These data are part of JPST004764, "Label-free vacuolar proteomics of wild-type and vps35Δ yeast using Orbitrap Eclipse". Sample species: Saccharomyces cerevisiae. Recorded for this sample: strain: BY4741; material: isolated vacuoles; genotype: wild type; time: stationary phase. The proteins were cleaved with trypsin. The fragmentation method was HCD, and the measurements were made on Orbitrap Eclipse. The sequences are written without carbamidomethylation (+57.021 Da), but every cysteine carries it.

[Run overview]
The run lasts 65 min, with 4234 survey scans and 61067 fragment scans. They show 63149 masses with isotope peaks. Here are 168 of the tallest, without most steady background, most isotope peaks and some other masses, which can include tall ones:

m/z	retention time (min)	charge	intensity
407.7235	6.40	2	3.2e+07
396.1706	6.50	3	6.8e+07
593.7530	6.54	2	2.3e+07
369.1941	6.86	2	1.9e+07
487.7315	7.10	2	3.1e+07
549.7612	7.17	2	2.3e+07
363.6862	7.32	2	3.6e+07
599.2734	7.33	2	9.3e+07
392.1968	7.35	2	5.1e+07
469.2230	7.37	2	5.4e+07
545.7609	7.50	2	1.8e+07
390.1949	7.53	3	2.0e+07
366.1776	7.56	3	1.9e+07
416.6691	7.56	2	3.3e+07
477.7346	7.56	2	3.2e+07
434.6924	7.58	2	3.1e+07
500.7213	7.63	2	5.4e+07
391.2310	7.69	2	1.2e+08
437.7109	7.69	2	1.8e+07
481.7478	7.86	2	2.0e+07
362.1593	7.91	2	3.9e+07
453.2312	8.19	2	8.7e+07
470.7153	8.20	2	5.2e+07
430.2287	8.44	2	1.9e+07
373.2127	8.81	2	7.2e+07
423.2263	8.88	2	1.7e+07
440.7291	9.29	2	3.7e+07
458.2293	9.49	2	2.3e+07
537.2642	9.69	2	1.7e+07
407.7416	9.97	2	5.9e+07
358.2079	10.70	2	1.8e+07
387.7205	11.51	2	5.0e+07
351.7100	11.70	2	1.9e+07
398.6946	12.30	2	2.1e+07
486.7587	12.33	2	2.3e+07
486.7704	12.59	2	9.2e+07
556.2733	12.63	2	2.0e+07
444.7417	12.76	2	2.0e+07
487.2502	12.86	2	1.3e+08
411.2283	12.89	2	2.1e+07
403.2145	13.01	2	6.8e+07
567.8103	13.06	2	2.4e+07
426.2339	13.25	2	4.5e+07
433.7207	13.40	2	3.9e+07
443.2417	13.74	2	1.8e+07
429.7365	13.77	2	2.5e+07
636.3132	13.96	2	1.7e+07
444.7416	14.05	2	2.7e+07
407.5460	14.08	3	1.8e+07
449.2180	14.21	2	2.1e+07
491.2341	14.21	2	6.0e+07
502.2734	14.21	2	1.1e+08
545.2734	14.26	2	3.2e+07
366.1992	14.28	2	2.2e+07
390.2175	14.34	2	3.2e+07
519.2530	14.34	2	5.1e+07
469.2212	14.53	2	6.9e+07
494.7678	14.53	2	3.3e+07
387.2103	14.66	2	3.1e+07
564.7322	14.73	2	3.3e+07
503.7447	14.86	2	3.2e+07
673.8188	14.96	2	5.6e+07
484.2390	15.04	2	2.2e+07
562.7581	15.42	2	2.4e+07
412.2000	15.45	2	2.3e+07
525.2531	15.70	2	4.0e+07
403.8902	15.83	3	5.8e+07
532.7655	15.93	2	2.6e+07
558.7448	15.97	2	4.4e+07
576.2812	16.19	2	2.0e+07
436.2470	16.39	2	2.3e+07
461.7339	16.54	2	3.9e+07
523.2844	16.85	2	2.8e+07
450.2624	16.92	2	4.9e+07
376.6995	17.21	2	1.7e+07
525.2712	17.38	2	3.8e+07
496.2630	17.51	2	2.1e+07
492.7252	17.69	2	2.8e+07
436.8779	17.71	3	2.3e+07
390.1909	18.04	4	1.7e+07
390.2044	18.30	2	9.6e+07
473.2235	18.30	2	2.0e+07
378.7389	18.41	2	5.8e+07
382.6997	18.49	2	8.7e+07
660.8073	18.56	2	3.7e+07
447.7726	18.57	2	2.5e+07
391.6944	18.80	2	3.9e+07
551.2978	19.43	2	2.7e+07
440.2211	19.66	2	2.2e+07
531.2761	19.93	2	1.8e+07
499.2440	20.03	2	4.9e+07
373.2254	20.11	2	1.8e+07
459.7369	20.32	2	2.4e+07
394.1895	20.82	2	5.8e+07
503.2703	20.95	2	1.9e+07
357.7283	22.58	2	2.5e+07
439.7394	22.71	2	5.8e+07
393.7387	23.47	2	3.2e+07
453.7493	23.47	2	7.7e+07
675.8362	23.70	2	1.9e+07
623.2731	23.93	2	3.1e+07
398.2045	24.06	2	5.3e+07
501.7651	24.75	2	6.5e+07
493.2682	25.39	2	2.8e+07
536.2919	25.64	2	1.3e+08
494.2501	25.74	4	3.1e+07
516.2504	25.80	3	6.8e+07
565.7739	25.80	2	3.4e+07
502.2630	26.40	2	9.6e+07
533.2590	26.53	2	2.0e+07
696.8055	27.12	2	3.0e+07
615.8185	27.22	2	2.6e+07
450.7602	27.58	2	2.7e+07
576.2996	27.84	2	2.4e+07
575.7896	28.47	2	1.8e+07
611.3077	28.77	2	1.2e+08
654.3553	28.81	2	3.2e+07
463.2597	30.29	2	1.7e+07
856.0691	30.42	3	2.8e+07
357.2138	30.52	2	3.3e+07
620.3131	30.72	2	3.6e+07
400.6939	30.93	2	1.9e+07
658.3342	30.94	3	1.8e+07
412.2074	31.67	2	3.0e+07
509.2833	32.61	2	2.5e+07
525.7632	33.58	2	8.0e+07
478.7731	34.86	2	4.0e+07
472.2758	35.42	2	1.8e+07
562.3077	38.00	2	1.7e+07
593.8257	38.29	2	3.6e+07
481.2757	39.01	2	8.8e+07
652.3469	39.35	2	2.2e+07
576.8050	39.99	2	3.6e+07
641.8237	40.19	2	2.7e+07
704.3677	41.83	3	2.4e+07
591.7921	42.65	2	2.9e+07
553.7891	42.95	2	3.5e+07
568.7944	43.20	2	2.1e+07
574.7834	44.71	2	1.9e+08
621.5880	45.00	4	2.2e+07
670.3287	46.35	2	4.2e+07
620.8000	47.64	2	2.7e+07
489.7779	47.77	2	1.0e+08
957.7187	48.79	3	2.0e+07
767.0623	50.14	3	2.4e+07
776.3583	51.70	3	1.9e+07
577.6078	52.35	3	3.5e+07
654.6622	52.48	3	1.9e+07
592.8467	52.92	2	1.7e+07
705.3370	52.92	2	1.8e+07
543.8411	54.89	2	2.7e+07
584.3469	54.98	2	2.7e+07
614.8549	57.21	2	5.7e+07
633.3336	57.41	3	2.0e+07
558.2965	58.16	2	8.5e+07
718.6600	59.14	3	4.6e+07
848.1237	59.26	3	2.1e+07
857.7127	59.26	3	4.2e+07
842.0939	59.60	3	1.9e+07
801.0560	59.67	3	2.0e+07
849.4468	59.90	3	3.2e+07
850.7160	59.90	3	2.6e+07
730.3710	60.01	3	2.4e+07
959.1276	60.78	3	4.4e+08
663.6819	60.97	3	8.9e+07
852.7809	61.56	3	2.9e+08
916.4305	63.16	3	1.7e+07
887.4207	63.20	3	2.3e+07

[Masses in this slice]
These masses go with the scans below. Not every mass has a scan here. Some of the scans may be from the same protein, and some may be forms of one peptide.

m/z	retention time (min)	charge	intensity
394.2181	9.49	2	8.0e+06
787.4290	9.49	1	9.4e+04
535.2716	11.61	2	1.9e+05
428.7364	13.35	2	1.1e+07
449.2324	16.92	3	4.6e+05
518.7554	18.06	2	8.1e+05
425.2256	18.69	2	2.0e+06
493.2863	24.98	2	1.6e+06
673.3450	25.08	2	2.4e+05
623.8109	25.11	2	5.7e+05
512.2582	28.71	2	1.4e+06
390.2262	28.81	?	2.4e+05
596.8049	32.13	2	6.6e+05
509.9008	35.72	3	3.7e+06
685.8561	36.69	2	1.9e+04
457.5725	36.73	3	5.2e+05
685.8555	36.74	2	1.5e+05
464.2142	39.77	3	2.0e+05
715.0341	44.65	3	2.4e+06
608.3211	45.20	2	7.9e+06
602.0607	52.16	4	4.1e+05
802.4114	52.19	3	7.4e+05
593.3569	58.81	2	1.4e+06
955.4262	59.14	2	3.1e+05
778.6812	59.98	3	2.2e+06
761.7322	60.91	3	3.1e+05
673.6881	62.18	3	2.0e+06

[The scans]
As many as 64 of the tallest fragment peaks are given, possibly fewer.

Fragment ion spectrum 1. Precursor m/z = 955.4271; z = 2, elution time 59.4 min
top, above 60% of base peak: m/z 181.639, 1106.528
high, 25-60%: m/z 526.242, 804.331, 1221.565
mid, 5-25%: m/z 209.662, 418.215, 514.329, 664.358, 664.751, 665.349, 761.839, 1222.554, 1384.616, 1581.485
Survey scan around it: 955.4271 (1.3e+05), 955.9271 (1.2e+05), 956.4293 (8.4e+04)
Possible identities:
1) PFSGHYDPETDFVWGR - probable
Fragment matches: y5 at 664.358, y9 at 1106.528, y10 at 1221.565, y11 at 1384.616, b5 at 526.242, b7 at 804.331

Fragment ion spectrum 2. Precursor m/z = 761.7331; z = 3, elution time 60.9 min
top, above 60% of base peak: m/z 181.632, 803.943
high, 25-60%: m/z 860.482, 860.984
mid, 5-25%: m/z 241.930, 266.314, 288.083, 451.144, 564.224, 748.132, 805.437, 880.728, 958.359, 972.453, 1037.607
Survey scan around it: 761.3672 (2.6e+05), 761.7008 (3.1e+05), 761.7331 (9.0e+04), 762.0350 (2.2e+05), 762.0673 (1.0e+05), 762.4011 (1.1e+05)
Possible identities:
1) GDDYIIPETELGHIDITLLR - probable
Fragment matches: y9 at 1037.607, y14++ at 803.943, y15++ at 860.482, b3 at 288.083, b4 at 451.144, b5 at 564.224, y15++ isotope at 860.984

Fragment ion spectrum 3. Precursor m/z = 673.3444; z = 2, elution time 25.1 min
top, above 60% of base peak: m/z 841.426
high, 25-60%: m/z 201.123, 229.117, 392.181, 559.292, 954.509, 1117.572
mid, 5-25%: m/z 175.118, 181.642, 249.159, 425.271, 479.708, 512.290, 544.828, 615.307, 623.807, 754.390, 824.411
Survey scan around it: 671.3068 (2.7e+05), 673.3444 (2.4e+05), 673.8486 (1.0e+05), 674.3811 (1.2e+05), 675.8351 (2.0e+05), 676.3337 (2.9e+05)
Possible identities:
1) VEYISNQSHLR - confident
Fragment matches: y1 at 175.118, y4 at 512.290, y6 at 754.390, y7 at 841.426, y8 at 954.509, y9 at 1117.572, y9++ at 559.292, y10++ at 623.807, b2 at 229.117, b3 at 392.181, a2 at 201.123

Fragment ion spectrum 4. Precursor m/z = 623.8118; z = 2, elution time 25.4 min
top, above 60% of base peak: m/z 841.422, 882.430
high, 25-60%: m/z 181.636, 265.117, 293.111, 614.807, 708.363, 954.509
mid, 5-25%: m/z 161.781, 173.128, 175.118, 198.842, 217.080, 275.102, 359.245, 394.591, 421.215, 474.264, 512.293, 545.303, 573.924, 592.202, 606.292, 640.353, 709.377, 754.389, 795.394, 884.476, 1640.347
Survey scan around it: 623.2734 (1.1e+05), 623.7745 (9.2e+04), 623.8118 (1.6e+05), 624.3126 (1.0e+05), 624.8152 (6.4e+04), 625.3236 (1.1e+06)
Against scan 3, this peptide measures about 99.07 Da lighter. The two peak together, so the shorter may have broken off the longer in the ion source. The peaks in common include that scan's y1, y4, y6, y7 and y8. Moved by the same mass: that scan's b3 to 293.111 (b2 here).
Possible identities:
1) EYISNQSHLR - confident
Fragment matches: y1 at 175.118, y4 at 512.293, y5 at 640.353, y6 at 754.389, y7 at 841.422, y7++ at 421.215, y8 at 954.509, b2 at 293.111, b2-H2O at 275.102, a2 at 265.117, prec-H2O++ at 614.807

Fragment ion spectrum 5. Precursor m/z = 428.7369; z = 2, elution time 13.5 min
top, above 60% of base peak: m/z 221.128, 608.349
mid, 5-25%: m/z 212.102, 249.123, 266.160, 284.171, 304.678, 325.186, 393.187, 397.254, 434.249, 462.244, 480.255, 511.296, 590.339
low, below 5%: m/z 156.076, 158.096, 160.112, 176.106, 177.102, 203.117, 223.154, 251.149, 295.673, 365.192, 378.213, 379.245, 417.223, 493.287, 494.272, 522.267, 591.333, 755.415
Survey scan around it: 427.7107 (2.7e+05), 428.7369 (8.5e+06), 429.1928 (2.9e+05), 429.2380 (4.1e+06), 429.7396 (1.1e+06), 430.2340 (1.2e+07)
Possible identities:
1) TFPNIHK - confident
Fragment matches: y2 at 284.171, y3 at 397.254, y4 at 511.296, y5 at 608.349, y5++ at 304.678, y6 at 755.415, y6++ at 378.213, b2 at 249.123, y2-H2O at 266.160, y3-H2O at 379.245, y4-H2O at 493.287, y4-NH3 at 494.272, a2 at 221.128, int(PN) at 212.102, int(IH-CO) at 223.154, int(IH) at 251.149, int(PNI) at 325.186, int(NIH) at 365.192, int(PNIH) at 462.244

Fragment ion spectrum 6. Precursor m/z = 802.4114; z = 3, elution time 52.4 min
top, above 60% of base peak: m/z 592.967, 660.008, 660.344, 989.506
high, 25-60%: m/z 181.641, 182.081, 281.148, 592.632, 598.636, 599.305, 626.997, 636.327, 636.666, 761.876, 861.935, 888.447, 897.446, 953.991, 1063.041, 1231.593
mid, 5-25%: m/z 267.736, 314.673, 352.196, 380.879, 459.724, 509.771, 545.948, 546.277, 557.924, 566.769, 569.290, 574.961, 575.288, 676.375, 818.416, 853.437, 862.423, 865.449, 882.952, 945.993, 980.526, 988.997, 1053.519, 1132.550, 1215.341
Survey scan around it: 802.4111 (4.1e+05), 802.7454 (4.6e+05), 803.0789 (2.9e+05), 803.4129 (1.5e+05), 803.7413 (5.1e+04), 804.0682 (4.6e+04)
Possible identities:
1) TLHSVNEHVDVPGHLSAIAFVY - confident
Fragment matches: y1 at 182.081, y2 at 281.148, b3 at 352.196, b8++ at 459.724, b10 at 1132.550, b10++ at 566.769, b11 at 1231.593, b14++ at 761.876, b15++ at 818.416, b16++ at 861.935, b17++ at 897.446, b18++ at 953.991, b19++ at 989.506, b20++ at 1063.041, b17-H2O++ at 888.447

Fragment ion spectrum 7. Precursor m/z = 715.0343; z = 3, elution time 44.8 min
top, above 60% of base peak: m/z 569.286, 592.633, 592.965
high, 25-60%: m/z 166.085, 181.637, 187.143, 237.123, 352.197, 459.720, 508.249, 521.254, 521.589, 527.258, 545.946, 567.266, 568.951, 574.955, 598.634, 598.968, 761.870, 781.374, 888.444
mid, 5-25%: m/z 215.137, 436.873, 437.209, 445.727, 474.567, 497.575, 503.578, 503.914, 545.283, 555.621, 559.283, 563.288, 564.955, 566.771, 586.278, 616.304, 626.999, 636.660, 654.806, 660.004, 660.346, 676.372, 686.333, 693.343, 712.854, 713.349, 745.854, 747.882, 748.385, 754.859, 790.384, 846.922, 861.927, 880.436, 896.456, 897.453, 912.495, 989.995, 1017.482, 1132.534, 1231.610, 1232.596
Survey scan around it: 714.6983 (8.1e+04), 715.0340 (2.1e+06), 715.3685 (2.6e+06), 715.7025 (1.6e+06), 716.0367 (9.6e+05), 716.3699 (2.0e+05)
Against scan 6, this peptide measures about 262.13 Da lighter. Shared peaks include that scan's b3, b8++, b10, b10++, b11, b14++, b16++ and b17++.
Possible identities:
1) TLHSVNEHVDVPGHLSAIAF - confident
Fragment matches: y1 at 166.085, y2 at 237.123, y9 at 912.495, y17++ at 896.456, b2 at 215.137, b3 at 352.197, b7 at 781.374, b8++ at 459.720, b10 at 1132.534, b10++ at 566.771, b11 at 1231.610, b11++ at 616.304, b13++ at 693.343, b14++ at 761.870, b16++ at 861.927, b17++ at 897.453, b17-H2O++ at 888.444, a2 at 187.143, int(PGHLSA) at 563.288

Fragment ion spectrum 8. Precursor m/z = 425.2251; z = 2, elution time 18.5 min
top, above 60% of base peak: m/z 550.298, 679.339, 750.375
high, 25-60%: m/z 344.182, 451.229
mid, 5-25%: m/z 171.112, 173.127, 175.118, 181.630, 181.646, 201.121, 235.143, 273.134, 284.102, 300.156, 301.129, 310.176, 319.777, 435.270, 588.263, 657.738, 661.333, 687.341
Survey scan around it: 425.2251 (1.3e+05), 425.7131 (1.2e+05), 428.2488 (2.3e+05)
Possible identities:
1) VAEVFER - confident
Fragment matches: y1 at 175.118, y3 at 451.229, y4 at 550.298, y5 at 679.339, y6 at 750.375, b2 at 171.112, b3 at 300.156, y5-H2O at 661.333

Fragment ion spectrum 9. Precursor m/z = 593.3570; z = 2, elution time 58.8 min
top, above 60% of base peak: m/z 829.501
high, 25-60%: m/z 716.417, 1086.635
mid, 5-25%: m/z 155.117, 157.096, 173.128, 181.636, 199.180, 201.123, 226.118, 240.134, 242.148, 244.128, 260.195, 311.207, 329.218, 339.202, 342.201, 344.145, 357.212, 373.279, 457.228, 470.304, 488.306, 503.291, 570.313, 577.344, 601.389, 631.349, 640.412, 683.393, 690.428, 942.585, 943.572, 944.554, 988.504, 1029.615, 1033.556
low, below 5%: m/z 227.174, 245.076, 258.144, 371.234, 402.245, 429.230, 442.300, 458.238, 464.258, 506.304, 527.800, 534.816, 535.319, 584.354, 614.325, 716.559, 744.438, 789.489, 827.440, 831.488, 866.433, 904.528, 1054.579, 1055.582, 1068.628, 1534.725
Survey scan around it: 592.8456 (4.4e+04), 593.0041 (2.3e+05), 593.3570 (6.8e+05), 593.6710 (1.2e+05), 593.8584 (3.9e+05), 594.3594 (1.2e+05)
Possible identities:
1) VGSIIDIDLLK - confident
Fragment matches: y2 at 260.195, y3 at 373.279, y4 at 488.306, y5 at 601.389, y6 at 716.417, y7 at 829.501, y8 at 942.585, y9 at 1029.615, y10 at 1086.635, b2 at 157.096, b3 at 244.128, b4 at 357.212, y9-H2O++ at 506.304, y10-H2O at 1068.628, y10-H2O++ at 534.816, b3-H2O at 226.118, b4-H2O at 339.202, a4 at 329.218, prec-H2O++ at 584.354, int(SI-CO) at 173.128, int(II-CO) at 199.180, int(SI) at 201.123, int(II) at 227.174, int(GSI-H2O) at 240.134, int(GSI) at 258.144, int(IID) at 342.201, int(DID) at 344.145, int(SIID) at 429.230, int(IDID) at 457.228, y10-H2O++ isotope at 535.319

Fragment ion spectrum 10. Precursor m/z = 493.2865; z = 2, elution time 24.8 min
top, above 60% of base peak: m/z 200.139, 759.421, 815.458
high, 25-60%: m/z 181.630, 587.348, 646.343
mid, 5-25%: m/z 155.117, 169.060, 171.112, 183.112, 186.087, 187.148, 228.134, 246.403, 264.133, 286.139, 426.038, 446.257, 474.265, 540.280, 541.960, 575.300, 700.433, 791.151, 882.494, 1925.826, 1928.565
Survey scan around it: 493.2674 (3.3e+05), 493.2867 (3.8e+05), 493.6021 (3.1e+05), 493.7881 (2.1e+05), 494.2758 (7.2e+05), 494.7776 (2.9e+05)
Possible identities:
1) AVDIINGGVK - probable
Fragment matches: y5 at 474.265, y6 at 587.348, y7 at 700.433, y8 at 815.458, b2 at 171.112, b3 at 286.139

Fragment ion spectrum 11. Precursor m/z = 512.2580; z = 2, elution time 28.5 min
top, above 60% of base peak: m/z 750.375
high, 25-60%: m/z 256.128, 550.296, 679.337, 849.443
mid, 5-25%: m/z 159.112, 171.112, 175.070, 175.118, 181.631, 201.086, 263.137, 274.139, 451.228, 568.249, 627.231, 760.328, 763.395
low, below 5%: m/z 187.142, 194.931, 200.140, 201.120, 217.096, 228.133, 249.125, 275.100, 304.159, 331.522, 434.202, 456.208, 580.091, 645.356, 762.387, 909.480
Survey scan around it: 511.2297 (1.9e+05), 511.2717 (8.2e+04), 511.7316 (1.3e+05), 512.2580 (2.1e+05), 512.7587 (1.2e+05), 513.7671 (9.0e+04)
Relative to scan 8, this peptide measures about 174.07 Da heavier. Shared peaks include that scan's y1, y3, y4, y5 and y6.
Possible identities:
1) SSVAEVFER - confident
Fragment matches: y1 at 175.118, y2 at 304.159, y3 at 451.228, y4 at 550.296, y5 at 679.337, y6 at 750.375, y7 at 849.443, b2 at 175.070, b3 at 274.139, y3-NH3 at 434.202, b3-H2O at 256.128, b5-H2O at 456.208, int(VA) at 171.112, int(AE) at 201.086

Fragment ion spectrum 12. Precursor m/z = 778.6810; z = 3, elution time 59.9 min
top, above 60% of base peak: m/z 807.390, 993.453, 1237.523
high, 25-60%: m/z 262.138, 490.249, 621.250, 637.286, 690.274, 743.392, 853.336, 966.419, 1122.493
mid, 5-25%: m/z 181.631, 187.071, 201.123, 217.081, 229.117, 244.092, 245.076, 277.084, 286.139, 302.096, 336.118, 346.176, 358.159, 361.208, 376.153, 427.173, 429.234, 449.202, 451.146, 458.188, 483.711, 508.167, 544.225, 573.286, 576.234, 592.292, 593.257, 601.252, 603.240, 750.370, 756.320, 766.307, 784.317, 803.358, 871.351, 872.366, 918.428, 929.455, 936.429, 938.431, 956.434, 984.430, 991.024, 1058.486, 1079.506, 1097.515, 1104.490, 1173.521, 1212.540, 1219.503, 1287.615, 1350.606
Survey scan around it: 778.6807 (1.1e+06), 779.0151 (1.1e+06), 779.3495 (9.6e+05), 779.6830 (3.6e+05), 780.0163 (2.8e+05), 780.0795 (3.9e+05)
Possible identities:
1) YGDDGIYSIIDEGEGIM[Oxidation]EVDK - confident
Fragment matches: y2 at 262.138, y3 at 361.208, y4 at 490.249, y5 at 637.286, y6 at 750.370, y7 at 807.390, y8 at 936.429, y9 at 993.453, y10 at 1122.493, y11 at 1237.523, y12 at 1350.606, b3 at 336.118, b4 at 451.146, b5 at 508.167, b6 at 621.250, b7 at 784.317, b8 at 871.351, b9 at 984.430, b10 at 1097.515, b11 at 1212.540, y5-CH4SO at 573.286, y7-CH4SO at 743.392, y8-H2O at 918.428, y9-CH4SO at 929.455, y10-H2O at 1104.490, y11-CH4SO at 1173.521, y11-H2O at 1219.503, b6-H2O at 603.240, b7-H2O at 766.307, b8-H2O at 853.336, b9-H2O at 966.419, b10-H2O at 1079.506, a6 at 593.257, a7 at 756.320, a9 at 956.434, int(EG) at 187.071, int(SI) at 201.123, int(DE-CO) at 217.081, int(ID) at 229.117, int(GEG) at 244.092, int(DE) at 245.076, int(M[Oxidation]E) at 277.084, int(DGI) at 286.139, int(DEG) at 302.096, int(IDE) at 358.159, int(M[Oxidation]EV) at 376.153, int(SIID) at 429.234, int(DGIY) at 449.202

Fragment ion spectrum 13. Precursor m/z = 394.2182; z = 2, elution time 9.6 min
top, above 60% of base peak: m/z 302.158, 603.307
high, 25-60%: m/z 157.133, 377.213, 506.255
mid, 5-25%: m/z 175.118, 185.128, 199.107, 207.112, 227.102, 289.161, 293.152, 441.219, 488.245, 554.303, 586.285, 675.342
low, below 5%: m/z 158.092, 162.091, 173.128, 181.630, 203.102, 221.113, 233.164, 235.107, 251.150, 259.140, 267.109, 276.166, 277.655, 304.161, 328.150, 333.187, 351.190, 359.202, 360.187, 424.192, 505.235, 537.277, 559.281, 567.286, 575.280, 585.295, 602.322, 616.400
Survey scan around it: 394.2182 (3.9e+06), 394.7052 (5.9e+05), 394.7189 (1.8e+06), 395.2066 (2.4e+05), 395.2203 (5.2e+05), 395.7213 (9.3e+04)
Possible identities:
1) ALPETTR - confident
Fragment matches: y1 at 175.118, y2 at 276.166, y3 at 377.213, y4 at 506.255, y5 at 603.307, y5++ at 302.158, b2 at 185.128, y1-NH3 at 158.092, y2-NH3 at 259.140, y3-H2O at 359.202, y3-NH3 at 360.187, y4-H2O at 488.245, y5-H2O at 585.295, y5-NH3 at 586.285, y5-H2O++ at 293.152, a2 at 157.133, int(PE-CO) at 199.107, int(TT) at 203.102, int(PE) at 227.102, int(PET) at 328.150

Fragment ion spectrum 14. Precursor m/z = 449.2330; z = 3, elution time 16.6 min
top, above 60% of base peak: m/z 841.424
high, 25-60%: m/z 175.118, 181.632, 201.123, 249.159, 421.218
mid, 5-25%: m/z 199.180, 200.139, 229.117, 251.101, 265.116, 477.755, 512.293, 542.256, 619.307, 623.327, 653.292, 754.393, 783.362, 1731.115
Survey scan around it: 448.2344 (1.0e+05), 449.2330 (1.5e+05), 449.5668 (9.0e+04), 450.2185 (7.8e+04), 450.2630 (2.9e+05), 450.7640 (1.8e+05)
The same neutral mass as scan 3, at another charge, but 9 min earlier. Recurring here: that scan's b2, y1, y4, y6 and y7.
Possible identities:
1) VEYISNQSHLR - confident
Fragment matches: y1 at 175.118, y4 at 512.293, y6 at 754.393, y7 at 841.424, y7++ at 421.218, y8++ at 477.755, b2 at 229.117, y5-NH3 at 623.327, a2 at 201.123

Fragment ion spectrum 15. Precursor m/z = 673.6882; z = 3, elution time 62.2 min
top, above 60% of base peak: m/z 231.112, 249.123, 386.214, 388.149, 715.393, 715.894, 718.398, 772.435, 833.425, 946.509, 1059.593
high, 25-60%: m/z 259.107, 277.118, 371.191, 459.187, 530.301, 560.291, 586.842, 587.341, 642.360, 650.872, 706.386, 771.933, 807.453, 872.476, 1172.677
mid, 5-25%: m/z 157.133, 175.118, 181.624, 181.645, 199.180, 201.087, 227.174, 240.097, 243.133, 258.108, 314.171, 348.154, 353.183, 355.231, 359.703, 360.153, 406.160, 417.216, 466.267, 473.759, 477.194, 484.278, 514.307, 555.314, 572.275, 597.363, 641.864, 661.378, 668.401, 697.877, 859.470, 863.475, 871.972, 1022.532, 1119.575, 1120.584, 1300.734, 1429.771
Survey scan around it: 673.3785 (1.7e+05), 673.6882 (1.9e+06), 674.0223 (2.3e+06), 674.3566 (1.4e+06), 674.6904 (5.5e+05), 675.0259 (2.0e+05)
Possible identities:
1) EFEAIEQLLIDGFKPNR - confident
Fragment matches: y1 at 175.118, y3 at 386.214, y4 at 514.307, y5 at 661.378, y6 at 718.398, y6++ at 359.703, y7 at 833.425, y7++ at 417.216, y8 at 946.509, y8++ at 473.759, y9 at 1059.593, y9++ at 530.301, y10 at 1172.677, y10++ at 586.842, y11 at 1300.734, y11++ at 650.872, y12 at 1429.771, y12++ at 715.393, y13++ at 771.933, y14++ at 807.453, y15++ at 871.972, b2 at 277.118, b3 at 406.160, b4 at 477.194, y11-H2O++ at 641.864, y11-NH3++ at 642.360, y12-H2O++ at 706.386, b2-H2O at 259.107, b3-H2O at 388.149, b4-H2O at 459.187, b5-H2O at 572.275, a2 at 249.123, int(LL-CO) at 199.180, int(EA) at 201.087, int(LL) at 227.174, int(EQ-H2O) at 240.097, int(IE) at 243.133, int(EQ) at 258.108, int(EAI) at 314.171, int(FEA) at 348.154, int(IEQ-H2O) at 353.183, int(QLL) at 355.231, int(IEQ) at 371.191, int(IEQL) at 484.278, y10++ isotope at 587.341, y12++ isotope at 715.894, y13++ isotope at 772.435, y15++ isotope at 872.476

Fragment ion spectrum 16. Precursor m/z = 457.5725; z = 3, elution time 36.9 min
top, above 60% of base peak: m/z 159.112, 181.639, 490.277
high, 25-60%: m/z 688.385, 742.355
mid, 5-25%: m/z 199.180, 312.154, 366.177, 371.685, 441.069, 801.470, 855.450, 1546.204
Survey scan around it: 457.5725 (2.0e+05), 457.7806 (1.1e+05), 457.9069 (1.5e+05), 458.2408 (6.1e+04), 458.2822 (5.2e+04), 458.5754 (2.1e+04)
Possible identities:
1) SVDTILHDPAFR - probable
Fragment matches: y4 at 490.277, y6 at 742.355, y6++ at 371.685, y7 at 855.450, a2 at 159.112, int(LHD) at 366.177

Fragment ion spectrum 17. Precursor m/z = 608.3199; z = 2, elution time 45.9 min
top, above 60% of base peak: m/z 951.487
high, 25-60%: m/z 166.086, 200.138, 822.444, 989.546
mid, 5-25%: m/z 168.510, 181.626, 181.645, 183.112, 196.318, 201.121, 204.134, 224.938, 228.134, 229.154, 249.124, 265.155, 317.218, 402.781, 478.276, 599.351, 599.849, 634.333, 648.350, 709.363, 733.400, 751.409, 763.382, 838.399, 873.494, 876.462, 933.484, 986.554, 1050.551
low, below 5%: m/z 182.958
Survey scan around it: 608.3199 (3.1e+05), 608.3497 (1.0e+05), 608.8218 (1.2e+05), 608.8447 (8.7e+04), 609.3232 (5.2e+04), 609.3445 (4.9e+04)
Possible identities:
1) INLHSSVAEVF - confident
Fragment matches: y1 at 166.086, y2 at 265.155, b2 at 228.134, b4 at 478.276, b7 at 751.409, b8 at 822.444, b9 at 951.487, b10 at 1050.551, b6-H2O at 634.333, b7-H2O at 733.400, b9-H2O at 933.484, a2 at 200.138

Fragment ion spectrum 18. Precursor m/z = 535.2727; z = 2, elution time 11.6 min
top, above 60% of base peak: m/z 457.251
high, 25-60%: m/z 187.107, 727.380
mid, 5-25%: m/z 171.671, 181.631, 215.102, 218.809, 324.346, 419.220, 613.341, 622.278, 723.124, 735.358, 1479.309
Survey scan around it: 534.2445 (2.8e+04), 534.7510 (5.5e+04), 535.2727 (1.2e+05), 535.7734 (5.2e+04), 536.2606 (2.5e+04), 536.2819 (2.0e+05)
Possible identities:
1) DVQNGVPQGR - probable
Fragment matches: y4 at 457.251, y6 at 613.341, y7 at 727.380, b2 at 215.102, a2 at 187.107

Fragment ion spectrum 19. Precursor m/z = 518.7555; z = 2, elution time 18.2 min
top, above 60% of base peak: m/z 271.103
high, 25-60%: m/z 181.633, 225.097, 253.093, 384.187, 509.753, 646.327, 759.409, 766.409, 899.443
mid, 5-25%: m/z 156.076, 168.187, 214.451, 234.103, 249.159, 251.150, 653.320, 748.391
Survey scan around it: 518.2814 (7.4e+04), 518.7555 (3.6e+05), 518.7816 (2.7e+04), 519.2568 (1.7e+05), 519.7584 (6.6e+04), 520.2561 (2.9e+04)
Possible identities:
1) HSVDTILHD - confident
Fragment matches: y2 at 271.103, y3 at 384.187, y8 at 899.443, b2 at 225.097, b6 at 653.320, b7 at 766.409, y2-H2O at 253.093, b7-H2O at 748.391, prec-H2O++ at 509.753, int(LH) at 251.150

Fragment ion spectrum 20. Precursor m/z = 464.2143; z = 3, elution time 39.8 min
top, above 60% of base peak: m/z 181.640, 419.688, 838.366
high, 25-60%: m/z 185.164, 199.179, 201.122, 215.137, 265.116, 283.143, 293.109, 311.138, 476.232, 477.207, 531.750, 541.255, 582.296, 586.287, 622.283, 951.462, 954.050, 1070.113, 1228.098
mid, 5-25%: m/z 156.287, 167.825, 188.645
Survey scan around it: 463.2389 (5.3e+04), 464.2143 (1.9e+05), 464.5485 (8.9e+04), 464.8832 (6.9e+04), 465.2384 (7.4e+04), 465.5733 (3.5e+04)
Possible identities:
1) FYELHDYFEK - confident
Fragment matches: y4 at 586.287, y6 at 838.366, y6++ at 419.688, y7 at 951.462, y7++ at 476.232, y9++ at 622.283, b2 at 311.138, y8-H2O++ at 531.750, a2 at 283.143

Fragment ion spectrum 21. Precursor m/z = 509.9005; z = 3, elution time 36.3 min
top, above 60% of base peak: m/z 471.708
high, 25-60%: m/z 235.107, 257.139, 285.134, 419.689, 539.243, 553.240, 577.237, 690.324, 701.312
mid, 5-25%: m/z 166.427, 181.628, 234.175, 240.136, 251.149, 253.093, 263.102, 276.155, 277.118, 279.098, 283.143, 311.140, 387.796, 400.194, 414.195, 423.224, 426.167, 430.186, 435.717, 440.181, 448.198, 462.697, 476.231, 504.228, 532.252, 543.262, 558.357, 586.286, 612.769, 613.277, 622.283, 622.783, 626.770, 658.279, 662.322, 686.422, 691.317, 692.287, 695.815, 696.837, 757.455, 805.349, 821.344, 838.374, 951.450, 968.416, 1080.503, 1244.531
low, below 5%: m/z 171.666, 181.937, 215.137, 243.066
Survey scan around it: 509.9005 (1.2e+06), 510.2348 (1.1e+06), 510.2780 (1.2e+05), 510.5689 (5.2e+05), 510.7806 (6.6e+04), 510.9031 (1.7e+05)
Compared with scan 20, the neutral mass is about 137.06 Da heavier. Recurring here: that scan's y4, y6, y6++, y7, y7++ and y9++. Moved by the same mass: that scan's b2 to 448.198 (b3 here).
Possible identities:
1) HFYELHDYFEK - confident
Fragment matches: y2 at 276.155, y3 at 423.224, y4 at 586.286, y5 at 701.312, y6 at 838.374, y6++ at 419.689, y7 at 951.450, y7++ at 476.231, y8 at 1080.503, y9++ at 622.283, y10++ at 695.815, b2 at 285.134, b3 at 448.198, b4 at 577.237, b5 at 690.324, b6++ at 414.195, b7++ at 471.708, b8++ at 553.240, b9++ at 626.770, y6-NH3 at 821.344, y9-H2O++ at 613.277, b3-H2O at 430.186, b7-H2O++ at 462.697, a2 at 257.139, prec-NH3+++ at 504.228, int(LH) at 251.149, int(HD) at 253.093, int(FE) at 277.118, int(DY) at 279.098, int(FY-CO) at 283.143, int(FY) at 311.140, int(DYF) at 426.167, int(FYE) at 440.181, y9++ isotope at 622.783

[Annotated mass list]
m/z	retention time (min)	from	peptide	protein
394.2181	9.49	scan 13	ALPETTR	CPS1
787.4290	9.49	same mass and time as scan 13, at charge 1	ALPETTR	CPS1
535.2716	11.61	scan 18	DVQNGVPQGR	GLE2
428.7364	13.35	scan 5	TFPNIHK	CPS1
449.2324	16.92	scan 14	VEYISNQSHLR	CPS1
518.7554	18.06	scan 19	HSVDTILHD	CPS1
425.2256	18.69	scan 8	VAEVFER	CPS1
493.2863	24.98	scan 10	AVDIINGGVK	CPS1
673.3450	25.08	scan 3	VEYISNQSHLR	CPS1
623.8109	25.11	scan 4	EYISNQSHLR	CPS1
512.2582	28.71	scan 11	SSVAEVFER	CPS1
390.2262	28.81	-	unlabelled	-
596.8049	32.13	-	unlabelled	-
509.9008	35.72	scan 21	HFYELHDYFEK	CPS1
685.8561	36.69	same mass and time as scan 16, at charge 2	SVDTILHDPAFR	CPS1
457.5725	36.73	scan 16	SVDTILHDPAFR	CPS1
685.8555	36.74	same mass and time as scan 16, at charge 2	SVDTILHDPAFR	CPS1
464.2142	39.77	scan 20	FYELHDYFEK	CPS1
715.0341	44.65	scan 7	TLHSVNEHVDVPGHLSAIAF	CPS1
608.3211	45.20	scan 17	INLHSSVAEVF	CPS1
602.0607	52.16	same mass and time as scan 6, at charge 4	TLHSVNEHVDVPGHLSAIAFVY	CPS1
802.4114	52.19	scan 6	TLHSVNEHVDVPGHLSAIAFVY	CPS1
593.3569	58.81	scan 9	VGSIIDIDLLK	CPS1
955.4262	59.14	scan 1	PFSGHYDPETDFVWGR	CPS1
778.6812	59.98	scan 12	YGDDGIYSIIDEGEGIM[Oxidation]EVDK	CPS1
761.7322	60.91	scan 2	GDDYIIPETELGHIDITLLR	CPS1
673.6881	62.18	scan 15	EFEAIEQLLIDGFKPNR	CPS1

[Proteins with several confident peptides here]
- Scans 1, 2, 3, 4, 5, 6, 7, 8, 9, 10, 11, 12, 13, 14, 15, 16, 17, 19, 20 and 21: 19 peptides of Carboxypeptidase S (CPS1, P27614). These scans cover residues 75-87, 120-137, 186-201, 213-229, 258-278, 376-386, 394-403, 406-412, 419-431, 451-470 and 534-566 of its 576 residues.